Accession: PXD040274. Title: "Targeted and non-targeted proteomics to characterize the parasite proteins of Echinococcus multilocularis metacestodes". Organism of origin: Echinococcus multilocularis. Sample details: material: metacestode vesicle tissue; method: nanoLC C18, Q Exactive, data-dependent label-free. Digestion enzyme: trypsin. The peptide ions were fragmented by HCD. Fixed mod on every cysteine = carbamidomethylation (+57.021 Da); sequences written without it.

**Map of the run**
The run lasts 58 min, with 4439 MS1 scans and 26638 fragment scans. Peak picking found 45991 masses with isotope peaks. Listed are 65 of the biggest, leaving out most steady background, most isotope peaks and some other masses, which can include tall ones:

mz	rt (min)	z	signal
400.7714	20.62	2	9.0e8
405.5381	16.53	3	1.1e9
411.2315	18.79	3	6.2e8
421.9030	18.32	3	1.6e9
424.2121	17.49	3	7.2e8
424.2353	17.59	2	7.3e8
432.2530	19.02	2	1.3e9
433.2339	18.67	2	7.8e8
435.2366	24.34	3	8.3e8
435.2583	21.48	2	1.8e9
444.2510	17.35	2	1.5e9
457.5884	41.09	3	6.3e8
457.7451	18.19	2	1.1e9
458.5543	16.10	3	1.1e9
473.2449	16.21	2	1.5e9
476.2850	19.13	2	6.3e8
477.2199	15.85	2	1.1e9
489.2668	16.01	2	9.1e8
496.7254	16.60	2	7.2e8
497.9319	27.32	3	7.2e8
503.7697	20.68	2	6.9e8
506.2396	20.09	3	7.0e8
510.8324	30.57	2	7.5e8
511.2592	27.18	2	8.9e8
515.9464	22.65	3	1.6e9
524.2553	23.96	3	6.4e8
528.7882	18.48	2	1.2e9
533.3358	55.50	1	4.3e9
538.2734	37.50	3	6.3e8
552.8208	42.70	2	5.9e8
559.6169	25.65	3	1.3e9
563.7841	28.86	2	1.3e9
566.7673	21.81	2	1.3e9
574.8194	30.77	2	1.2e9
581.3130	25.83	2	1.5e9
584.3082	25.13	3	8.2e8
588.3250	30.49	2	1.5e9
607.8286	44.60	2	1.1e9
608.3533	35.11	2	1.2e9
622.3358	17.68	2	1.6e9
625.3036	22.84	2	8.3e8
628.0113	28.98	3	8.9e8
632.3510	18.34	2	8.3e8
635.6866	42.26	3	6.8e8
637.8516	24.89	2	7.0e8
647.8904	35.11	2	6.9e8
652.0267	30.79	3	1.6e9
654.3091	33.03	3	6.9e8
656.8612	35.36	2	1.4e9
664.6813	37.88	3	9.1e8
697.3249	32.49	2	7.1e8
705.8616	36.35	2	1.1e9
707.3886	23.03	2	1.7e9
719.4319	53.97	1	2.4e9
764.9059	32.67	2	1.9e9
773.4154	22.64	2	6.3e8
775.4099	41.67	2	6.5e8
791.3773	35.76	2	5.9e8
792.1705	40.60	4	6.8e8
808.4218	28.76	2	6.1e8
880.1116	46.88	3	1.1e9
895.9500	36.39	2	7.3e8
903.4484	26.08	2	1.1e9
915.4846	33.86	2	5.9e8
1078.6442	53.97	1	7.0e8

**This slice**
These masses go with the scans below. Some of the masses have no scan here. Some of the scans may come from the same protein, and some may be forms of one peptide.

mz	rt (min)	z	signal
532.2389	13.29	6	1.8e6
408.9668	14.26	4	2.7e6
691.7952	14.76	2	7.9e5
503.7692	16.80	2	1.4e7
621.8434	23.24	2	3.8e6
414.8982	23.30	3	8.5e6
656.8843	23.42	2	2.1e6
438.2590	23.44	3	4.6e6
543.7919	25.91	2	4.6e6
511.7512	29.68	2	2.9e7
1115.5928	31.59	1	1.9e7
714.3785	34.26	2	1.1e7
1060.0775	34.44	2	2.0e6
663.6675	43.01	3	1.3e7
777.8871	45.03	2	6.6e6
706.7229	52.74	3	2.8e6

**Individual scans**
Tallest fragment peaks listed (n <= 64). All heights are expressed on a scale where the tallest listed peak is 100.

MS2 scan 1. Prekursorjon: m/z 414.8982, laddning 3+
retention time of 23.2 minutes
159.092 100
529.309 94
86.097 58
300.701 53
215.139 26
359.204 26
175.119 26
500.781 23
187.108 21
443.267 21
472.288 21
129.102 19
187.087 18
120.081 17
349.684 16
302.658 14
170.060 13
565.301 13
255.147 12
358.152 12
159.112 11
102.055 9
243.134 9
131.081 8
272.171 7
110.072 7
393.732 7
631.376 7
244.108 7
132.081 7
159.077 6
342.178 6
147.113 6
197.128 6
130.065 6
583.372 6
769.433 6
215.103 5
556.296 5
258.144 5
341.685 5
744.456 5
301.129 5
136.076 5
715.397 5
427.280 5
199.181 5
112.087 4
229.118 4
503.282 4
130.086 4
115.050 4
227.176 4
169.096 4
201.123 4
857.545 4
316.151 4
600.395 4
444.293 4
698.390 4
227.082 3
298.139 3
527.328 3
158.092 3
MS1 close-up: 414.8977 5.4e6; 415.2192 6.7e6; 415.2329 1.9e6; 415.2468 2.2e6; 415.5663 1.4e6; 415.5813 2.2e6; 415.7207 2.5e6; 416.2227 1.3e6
Peptide call: LEDVADGVIRR
Reliability: 99%
Next best: n/a
Protein: Surfeit locus protein 4 (EmuJ_000896600, A0A068YG50)
Peaks accounted for: immonium L/I = 86.097 | immonium E = 102.055 | immonium R-NH3 = 112.087 | y1-NH3 = 158.092 | y1 = 175.119 | a2 = 215.139 | b2 = 243.134 | y5++ = 300.701 | y7++ = 393.732 | y3-NH3 = 427.280 | y8++ = 443.267 | y9++ = 500.781 | y10-H2O++ = 556.296 | y10++ = 565.301 | y5-NH3 = 583.372 | y5 = 600.395 | y6-NH3 = 698.390 | y7-NH3 = 769.433
Probably co-isolated: ASVEILKVEQK/3 at m/z 415.25, with y1 = 147.113 | b2 = 159.077 | b3 = 258.144 | y4 = 503.282 | y5 = 631.376 | y6 = 744.456 | y7 = 857.545

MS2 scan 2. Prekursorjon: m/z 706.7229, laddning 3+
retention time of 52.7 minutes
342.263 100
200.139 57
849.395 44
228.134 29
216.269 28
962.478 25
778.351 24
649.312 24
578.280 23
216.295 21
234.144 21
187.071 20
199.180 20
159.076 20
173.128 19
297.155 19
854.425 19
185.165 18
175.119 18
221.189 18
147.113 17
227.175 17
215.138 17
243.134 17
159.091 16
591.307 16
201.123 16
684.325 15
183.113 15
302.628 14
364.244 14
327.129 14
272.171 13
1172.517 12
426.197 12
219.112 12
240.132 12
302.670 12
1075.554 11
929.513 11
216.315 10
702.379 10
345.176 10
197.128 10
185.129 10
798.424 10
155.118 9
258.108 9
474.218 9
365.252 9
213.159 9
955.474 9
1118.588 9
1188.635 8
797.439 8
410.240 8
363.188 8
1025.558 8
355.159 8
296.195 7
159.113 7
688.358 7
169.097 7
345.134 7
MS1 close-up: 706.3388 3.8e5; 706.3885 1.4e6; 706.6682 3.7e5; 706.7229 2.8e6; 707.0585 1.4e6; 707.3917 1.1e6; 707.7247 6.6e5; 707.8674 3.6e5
Peptide call: NLSLMGSLLLLIAEASQESK as its M+1 isotope
Reliability: 99%
Next best: n/a
Protein: Surfeit locus protein 4 (EmuJ_000896600, A0A068YG50)
Peaks accounted for: y1 = 147.113 | a2 = 200.139 | b2 = 228.134 | y2 = 234.144 | b3-H2O = 297.155 | y3-H2O = 345.176 | y3 = 363.188 | b4-H2O = 410.240 | y4-NH3 = 474.218 | y5 = 578.280 | y6 = 649.312 | y7 = 778.351 | b8-H2O = 798.424 | y8 = 849.395 | b9 = 929.513 | y9 = 962.478 | b10-NH3 = 1025.558 | y10 = 1075.554 | y11 = 1188.635

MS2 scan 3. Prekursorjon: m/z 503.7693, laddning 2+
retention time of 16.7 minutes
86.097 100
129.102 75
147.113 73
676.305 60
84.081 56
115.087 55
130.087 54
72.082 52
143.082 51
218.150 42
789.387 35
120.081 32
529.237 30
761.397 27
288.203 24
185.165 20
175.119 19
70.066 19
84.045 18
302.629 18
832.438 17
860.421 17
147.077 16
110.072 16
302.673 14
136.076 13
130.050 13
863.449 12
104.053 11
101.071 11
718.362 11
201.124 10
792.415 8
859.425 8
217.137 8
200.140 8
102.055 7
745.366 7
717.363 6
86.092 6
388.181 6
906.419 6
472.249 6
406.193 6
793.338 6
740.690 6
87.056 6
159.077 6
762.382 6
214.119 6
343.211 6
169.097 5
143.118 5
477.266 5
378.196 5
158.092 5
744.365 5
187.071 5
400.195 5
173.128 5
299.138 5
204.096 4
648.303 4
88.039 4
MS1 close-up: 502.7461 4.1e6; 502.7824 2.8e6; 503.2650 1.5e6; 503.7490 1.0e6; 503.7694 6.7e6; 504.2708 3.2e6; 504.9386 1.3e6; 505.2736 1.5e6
Peptide call: NREEFLAK
Reliability: 99%
Next best: n/a
Protein: Surfeit locus protein 4 (EmuJ_000896600, A0A068YG50)
Peaks accounted for: immonium E-H2O = 84.045 | immonium K-NH3 = 84.081 | immonium L/I = 86.097 | a1 = 87.056 | immonium E = 102.055 | immonium F = 120.081 | y1-H2O = 129.102 | y1-NH3 = 130.087 | y1 = 147.113 | y2-H2O = 200.140 | y2-NH3 = 201.124 | y2 = 218.150 | b3 = 400.195 | b4 = 529.237 | b5 = 676.305 | a6 = 761.397 | b6 = 789.387 | b7 = 860.421

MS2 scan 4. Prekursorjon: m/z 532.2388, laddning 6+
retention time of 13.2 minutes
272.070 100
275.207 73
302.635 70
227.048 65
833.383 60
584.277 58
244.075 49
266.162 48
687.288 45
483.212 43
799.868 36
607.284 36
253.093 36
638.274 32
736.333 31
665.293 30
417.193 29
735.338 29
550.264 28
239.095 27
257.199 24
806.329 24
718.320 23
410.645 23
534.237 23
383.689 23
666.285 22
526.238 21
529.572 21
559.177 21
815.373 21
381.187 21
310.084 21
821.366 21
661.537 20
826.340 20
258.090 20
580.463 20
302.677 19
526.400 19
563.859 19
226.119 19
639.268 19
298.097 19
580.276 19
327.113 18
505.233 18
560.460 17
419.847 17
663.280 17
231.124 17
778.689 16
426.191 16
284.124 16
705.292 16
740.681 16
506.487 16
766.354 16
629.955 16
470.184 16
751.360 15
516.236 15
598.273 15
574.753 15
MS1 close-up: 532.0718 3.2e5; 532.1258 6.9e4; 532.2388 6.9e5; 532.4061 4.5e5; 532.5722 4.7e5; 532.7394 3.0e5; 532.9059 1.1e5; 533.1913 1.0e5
Peptide call: unidentified

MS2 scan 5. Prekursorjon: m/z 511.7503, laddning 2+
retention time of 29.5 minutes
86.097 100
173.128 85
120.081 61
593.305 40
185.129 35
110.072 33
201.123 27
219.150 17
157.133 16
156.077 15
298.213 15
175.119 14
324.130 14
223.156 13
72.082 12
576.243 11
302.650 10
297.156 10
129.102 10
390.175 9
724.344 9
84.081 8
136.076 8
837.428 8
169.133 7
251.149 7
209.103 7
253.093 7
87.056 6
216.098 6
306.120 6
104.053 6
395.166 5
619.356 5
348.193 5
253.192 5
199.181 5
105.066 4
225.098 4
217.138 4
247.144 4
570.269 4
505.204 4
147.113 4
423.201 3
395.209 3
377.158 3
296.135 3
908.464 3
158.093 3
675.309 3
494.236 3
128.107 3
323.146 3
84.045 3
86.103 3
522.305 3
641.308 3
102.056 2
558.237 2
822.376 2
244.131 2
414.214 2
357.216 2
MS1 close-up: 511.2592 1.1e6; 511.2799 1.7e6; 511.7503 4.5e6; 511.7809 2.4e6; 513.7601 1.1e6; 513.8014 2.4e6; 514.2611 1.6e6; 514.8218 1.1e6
Peptide call: unassigned
Some peaks fit a peptide that may have been co-isolated: LALMPTGYR/2 at m/z 511.28, with y1 = 175.119 | b2 = 185.129 | b3 = 298.213 | y5 = 593.305 | y6 = 724.344 | y7 = 837.428 | y8 = 908.464

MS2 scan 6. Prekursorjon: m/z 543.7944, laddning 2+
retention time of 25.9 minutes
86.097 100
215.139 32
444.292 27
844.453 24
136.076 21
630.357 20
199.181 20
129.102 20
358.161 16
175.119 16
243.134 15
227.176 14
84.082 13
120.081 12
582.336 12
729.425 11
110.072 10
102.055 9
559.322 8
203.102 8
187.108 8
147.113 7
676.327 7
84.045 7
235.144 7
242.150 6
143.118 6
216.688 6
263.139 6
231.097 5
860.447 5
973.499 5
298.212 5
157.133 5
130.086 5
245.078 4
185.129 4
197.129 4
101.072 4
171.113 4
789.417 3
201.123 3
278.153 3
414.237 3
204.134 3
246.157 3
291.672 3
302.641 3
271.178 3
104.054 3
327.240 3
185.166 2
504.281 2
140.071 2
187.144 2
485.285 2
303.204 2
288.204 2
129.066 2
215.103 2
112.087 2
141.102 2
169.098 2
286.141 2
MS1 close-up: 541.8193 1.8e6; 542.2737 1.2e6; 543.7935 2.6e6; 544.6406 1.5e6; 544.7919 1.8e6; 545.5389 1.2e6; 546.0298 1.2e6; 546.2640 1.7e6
Relative to scan 1, the neutral mass is about 156.10 Da lighter. Shared peaks include that scan's b2 and y1. Shifted by that mass: that scan's y5 to 444.292 (y4 here).
Peptide call: LEDVADGVIR
Reliability: 99%
Next best: n/a
Protein: Surfeit locus protein 4 (EmuJ_000896600, A0A068YG50)
Peaks accounted for: immonium E-H2O = 84.045 | immonium L/I = 86.097 | immonium E = 102.055 | immonium R-NH3 = 112.087 | VA-CO internal = 143.118 | VA internal = 171.113 | y1 = 175.119 | DV-CO internal = 187.108 | DV internal = 215.103 | a2 = 215.139 | b2 = 243.134 | ED internal = 245.078 | y2-NH3 = 271.178 | DVA internal = 286.141 | y2 = 288.204 | b3 = 358.161 | y4 = 444.292 | y5 = 559.322 | y6 = 630.357 | y7 = 729.425 | y8 = 844.453 | y9 = 973.499
Probably co-isolated: LLALGDSNVGK/2 at m/z 543.81, with y1 = 147.113 | y2 = 204.134 | b2 = 227.176 | b3 = 298.212 | y3 = 303.204 | y5 = 504.281 | y7 = 676.327 | y9 = 860.447

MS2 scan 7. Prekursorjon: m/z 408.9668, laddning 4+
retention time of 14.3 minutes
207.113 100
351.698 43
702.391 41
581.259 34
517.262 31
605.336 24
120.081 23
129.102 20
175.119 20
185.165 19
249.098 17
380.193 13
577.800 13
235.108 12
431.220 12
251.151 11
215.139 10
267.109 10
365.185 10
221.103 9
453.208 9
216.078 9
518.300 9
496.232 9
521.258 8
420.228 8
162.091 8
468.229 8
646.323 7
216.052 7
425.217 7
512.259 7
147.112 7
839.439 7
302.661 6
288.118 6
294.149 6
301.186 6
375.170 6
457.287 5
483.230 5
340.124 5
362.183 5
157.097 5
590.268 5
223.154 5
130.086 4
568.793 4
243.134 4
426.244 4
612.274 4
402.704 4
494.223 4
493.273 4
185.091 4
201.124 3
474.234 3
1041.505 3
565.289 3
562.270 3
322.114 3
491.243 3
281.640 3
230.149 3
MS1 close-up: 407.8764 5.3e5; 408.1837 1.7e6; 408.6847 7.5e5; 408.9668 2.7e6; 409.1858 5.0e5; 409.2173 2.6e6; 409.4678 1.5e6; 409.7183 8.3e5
Peptide call: VIEHLSDHPSSQKR
Reliability: 99%
Next best: n/a
Protein: Vacuolar protein sorting associated protein 45 (EmuJ_001073000, A0A068YEQ9)
Peaks accounted for: y1 = 175.119 | a2 = 185.165 | SDH-H2O internal = 322.114 | SDH internal = 340.124 | y6++ = 351.698 | IEH-H2O internal = 362.183 | IEH internal = 380.193 | y7++ = 420.228 | y11+++ = 431.220 | HLSD internal = 453.208 | y12+++ = 474.234 | IEHL internal = 493.273 | y9-H2O++ = 512.259 | y4 = 518.300 | y9++ = 521.258 | y10-H2O++ = 568.793 | y10++ = 577.800 | y5 = 605.336 | y11++ = 646.323 | y6 = 702.391 | y7 = 839.439 | y9 = 1041.505

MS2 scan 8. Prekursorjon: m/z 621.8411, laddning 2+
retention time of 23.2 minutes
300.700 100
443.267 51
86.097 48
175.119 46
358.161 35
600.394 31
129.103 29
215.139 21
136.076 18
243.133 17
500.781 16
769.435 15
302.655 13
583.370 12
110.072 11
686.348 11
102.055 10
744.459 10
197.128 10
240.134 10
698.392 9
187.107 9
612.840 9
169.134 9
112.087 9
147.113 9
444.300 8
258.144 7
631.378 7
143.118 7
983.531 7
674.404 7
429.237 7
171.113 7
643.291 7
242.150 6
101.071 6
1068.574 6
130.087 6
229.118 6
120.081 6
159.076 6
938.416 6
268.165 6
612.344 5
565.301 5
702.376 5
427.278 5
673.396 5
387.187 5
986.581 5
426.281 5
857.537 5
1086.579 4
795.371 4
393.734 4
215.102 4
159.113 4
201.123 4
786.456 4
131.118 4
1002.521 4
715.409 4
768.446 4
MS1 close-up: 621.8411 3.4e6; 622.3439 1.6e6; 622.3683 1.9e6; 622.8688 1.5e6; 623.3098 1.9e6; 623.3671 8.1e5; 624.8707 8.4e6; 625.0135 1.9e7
Same neutral mass as scan 1, in a different charge state and at about the same time. The peaks in common include scan 1's b2, y1, y5, y5++, y7++, y8++, y9++ and y10++.
Peptide call: LEDVADGVIRR
Reliability: 90%
Next best: n/a
Protein: Surfeit locus protein 4 (EmuJ_000896600, A0A068YG50)
Peaks accounted for: immonium L/I = 86.097 | immonium E = 102.055 | immonium R-NH3 = 112.087 | VA-CO internal = 143.118 | VA internal = 171.113 | y1 = 175.119 | DV-CO internal = 187.107 | DV internal = 215.102 | a2 = 215.139 | b2 = 243.133 | y5++ = 300.700 | b3 = 358.161 | y7++ = 393.734 | GVIR internal = 426.281 | y3-NH3 = 427.278 | y8++ = 443.267 | y3 = 444.300 | y9++ = 500.781 | y10++ = 565.301 | y5-NH3 = 583.370 | y5 = 600.394 | prec-H2O++ = 612.840 | b6 = 643.291 | y6-NH3 = 698.392 | y7-H2O = 768.446 | y7-NH3 = 769.435 | y7 = 786.456 | y9-NH3 = 983.531 | b10 = 1068.574
Probably co-isolated: ASVEILKVEQK/2 at m/z 622.37, with y1 = 147.113 | b2 = 159.076 | b3 = 258.144 | b4 = 387.187 | y5 = 631.378 | y6 = 744.459 | y8 = 986.581

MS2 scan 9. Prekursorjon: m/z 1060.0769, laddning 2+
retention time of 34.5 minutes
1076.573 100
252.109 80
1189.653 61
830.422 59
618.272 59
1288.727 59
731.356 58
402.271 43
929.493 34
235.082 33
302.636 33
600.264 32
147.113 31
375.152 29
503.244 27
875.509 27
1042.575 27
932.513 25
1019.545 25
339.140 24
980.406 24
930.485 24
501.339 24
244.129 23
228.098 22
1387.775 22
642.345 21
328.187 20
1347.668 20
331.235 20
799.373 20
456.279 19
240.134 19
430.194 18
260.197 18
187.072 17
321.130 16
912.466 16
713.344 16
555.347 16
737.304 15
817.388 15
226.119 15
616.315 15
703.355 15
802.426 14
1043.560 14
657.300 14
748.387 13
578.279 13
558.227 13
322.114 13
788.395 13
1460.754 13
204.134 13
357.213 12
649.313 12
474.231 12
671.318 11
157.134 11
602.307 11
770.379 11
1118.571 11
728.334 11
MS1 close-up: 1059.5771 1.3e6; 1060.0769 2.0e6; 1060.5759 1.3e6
Peptide call: MLTKRCSDLEASILLLQK
Reliability: 25%
Next best: NLSLMGSLLLLIAEASQESK as its M+2 isotope, 5%; anything else, 70%
Peaks accounted for under the best match: y1 = 147.113 | y4 = 501.339 | y10-H2O++ = 555.347 | y16-NH3++ = 929.493

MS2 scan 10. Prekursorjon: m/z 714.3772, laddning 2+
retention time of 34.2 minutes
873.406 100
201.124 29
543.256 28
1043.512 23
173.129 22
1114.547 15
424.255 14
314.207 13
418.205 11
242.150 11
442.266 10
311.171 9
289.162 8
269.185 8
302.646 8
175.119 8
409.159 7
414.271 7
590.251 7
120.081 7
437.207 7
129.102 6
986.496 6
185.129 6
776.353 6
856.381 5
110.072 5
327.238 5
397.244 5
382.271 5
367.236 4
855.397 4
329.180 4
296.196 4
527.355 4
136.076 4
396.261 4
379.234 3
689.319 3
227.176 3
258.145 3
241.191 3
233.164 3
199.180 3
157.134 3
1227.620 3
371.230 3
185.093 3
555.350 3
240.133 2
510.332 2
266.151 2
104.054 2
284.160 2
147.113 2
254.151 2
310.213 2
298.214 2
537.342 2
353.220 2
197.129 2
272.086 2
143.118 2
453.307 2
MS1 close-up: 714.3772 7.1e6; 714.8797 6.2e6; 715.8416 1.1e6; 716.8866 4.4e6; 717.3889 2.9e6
Peptide call: SLLAGLPSVGDENR
Reliability: 99%
Next best: n/a
Protein: Surfeit locus protein 4 (EmuJ_000896600, A0A068YG50)
Peaks accounted for: LA-CO internal = 157.134 | a2 = 173.129 | y1 = 175.119 | PS internal = 185.093 | LA internal = 185.129 | LL-CO internal = 199.180 | b2 = 201.124 | LL internal = 227.176 | LAG internal = 242.150 | PSV-H2O internal = 266.151 | PSV internal = 284.160 | y2 = 289.162 | b3-H2O = 296.196 | LLA internal = 298.214 | b3 = 314.207 | b4-H2O = 367.236 | LPSV internal = 397.244 | a5 = 414.271 | y3 = 418.205 | b5-H2O = 424.255 | y8++ = 437.207 | b5 = 442.266 | a6 = 527.355 | b6-H2O = 537.342 | b6 = 555.350 | y5 = 590.251 | y6 = 689.319 | y7 = 776.353 | y8-H2O = 855.397 | y8-NH3 = 856.381 | y8 = 873.406 | y9 = 986.496 | y10 = 1043.512 | y11 = 1114.547

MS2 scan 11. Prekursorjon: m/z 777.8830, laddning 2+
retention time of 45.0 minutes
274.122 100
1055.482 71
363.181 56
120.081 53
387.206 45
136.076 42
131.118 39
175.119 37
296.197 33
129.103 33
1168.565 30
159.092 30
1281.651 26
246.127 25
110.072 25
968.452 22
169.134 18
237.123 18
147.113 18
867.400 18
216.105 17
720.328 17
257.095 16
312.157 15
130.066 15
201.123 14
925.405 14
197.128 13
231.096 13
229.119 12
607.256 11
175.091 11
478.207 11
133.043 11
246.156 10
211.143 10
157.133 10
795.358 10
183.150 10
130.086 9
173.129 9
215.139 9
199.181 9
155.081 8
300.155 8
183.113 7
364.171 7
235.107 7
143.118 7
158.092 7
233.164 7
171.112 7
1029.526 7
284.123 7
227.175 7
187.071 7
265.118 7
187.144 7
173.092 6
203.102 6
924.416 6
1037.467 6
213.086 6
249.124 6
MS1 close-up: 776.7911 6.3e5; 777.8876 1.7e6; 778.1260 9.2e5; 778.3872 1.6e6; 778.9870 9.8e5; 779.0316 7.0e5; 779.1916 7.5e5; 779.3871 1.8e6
Peptide call: LCLISTFIEDGMR
Reliability: 90%
Next best: n/a
Protein: Surfeit locus protein 4 (EmuJ_000896600, A0A068YG50)
Peaks accounted for: immonium F = 120.081 | immonium C(cam) = 133.043 | y1-NH3 = 158.092 | IS-CO internal = 173.129 | y1 = 175.119 | IS-H2O internal = 183.113 | LI-CO internal = 199.181 | IS internal = 201.123 | LI internal = 227.175 | a2 = 246.127 | TF internal = 249.124 | b2 = 274.122 | y3 = 363.181 | b3 = 387.206 | y4 = 478.207 | y5 = 607.256 | y6 = 720.328 | y7 = 867.400 | y8 = 968.452 | y9-H2O = 1037.467 | y9 = 1055.482 | y10 = 1168.565 | y11 = 1281.651

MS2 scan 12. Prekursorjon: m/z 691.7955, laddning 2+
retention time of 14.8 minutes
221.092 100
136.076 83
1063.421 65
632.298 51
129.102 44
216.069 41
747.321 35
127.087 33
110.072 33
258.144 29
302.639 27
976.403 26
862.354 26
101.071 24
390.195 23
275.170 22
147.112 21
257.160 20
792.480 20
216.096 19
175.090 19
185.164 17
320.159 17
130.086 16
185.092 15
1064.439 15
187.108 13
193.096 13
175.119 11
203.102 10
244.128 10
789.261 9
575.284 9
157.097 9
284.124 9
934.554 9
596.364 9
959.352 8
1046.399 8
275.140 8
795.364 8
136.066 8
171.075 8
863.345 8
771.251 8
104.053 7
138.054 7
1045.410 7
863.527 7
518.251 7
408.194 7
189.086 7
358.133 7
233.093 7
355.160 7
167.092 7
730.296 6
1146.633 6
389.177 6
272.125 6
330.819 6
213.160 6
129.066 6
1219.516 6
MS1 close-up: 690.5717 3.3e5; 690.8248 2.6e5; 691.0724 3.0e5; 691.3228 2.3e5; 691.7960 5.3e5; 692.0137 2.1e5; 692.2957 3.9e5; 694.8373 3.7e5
Peptide call: YGVSNDDGGQDQK
Reliability: 99%
Next best: n/a
Protein: 26S proteasome non ATPase regulatory subunit (EmuJ_000982500, A0A068YBF4)
Peaks accounted for: immonium Q = 101.071 | y1-H2O = 129.102 | y1-NH3 = 130.086 | immonium Y = 136.076 | y1 = 147.112 | GV internal = 157.097 | VS internal = 187.108 | a2 = 193.096 | b2 = 221.092 | GVS internal = 244.128 | y2-H2O = 257.160 | y2-NH3 = 258.144 | y2 = 275.170 | b3 = 320.159 | DGGQ internal = 358.133 | b4-H2O = 389.177 | y3 = 390.195 | y4 = 518.251 | y5 = 575.284 | y6 = 632.298 | y7-NH3 = 730.296 | y7 = 747.321 | y8 = 862.354 | y9-NH3 = 959.352 | y9 = 976.403 | y10-H2O = 1045.410 | y10-NH3 = 1046.399 | y10 = 1063.421 | y12 = 1219.516

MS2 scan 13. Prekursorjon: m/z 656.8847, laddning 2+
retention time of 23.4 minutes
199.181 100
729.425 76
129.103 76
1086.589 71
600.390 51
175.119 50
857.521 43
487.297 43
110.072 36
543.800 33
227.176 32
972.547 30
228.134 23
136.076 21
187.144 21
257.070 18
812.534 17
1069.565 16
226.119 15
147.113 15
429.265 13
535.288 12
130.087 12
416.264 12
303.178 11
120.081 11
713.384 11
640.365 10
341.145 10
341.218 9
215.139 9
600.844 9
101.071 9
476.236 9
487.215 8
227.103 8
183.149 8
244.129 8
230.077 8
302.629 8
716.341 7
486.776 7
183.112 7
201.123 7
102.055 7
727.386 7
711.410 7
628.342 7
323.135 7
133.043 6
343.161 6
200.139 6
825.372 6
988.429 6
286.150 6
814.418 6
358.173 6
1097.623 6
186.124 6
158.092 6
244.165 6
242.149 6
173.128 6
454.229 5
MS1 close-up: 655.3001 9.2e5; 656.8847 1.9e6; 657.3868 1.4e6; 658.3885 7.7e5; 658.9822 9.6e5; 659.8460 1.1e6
Peptide call: LINDKEIALQR
Reliability: 99%
Next best: n/a
Protein: Sarcolemmal membrane associated protein (EmuJ_000806400, A0A068Y6U3)
Peaks accounted for: immonium Q = 101.071 | immonium E = 102.055 | y1-NH3 = 158.092 | y1 = 175.119 | a2 = 199.181 | IN-CO internal = 200.139 | b2 = 227.176 | IN internal = 228.134 | ND internal = 230.077 | LQ internal = 242.149 | DK internal = 244.129 | y2-NH3 = 286.150 | y2 = 303.178 | b3 = 341.218 | IND internal = 343.161 | NDK internal = 358.173 | y3 = 416.264 | y7++ = 429.265 | y8++ = 486.776 | NDKE internal = 487.215 | y4 = 487.297 | y9-NH3++ = 535.288 | y9++ = 543.800 | y6-H2O = 711.410 | b6 = 713.384 | y6 = 729.425 | y7 = 857.521 | y8 = 972.547 | y9-NH3 = 1069.565 | y9 = 1086.589

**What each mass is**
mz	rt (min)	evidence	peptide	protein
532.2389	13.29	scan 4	unassigned	-
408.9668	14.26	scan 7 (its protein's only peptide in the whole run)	VIEHLSDHPSSQKR	Vacuolar protein sorting associated protein 45 (A0A068YEQ9) (rests on one peptide)
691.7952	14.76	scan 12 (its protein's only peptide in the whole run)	YGVSNDDGGQDQK	26S proteasome non ATPase regulatory subunit (A0A068YBF4) (rests on one peptide)
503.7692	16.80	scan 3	NREEFLAK	Surfeit locus protein 4 (A0A068YG50)
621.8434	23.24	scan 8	LEDVADGVIRR	Surfeit locus protein 4 (A0A068YG50)
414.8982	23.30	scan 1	LEDVADGVIRR	Surfeit locus protein 4 (A0A068YG50)
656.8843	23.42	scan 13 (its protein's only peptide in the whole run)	LINDKEIALQR	Sarcolemmal membrane associated protein (A0A068Y6U3) (rests on one peptide)
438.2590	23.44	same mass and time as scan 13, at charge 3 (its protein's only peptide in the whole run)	LINDKEIALQR	Sarcolemmal membrane associated protein (A0A068Y6U3) (rests on one peptide)
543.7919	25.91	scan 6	LEDVADGVIR	Surfeit locus protein 4 (A0A068YG50)
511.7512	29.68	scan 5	unassigned	-
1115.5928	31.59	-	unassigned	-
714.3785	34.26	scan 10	SLLAGLPSVGDENR	Surfeit locus protein 4 (A0A068YG50)
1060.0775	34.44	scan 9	MLTKRCSDLEASILLLQK (only a guess)	-
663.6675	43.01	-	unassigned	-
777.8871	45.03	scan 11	LCLISTFIEDGMR	Surfeit locus protein 4 (A0A068YG50)
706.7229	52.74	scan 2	NLSLMGSLLLLIAEASQESK as its M+1 isotope	Surfeit locus protein 4 (A0A068YG50)

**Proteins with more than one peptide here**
- Scans 1, 2, 3, 6, 8, 10 and 11: 6 peptides of Surfeit locus protein 4 (EmuJ_000896600, A0A068YG50). These scans cover residues 10-28, 39-51 and 127-160 of its 277 residues.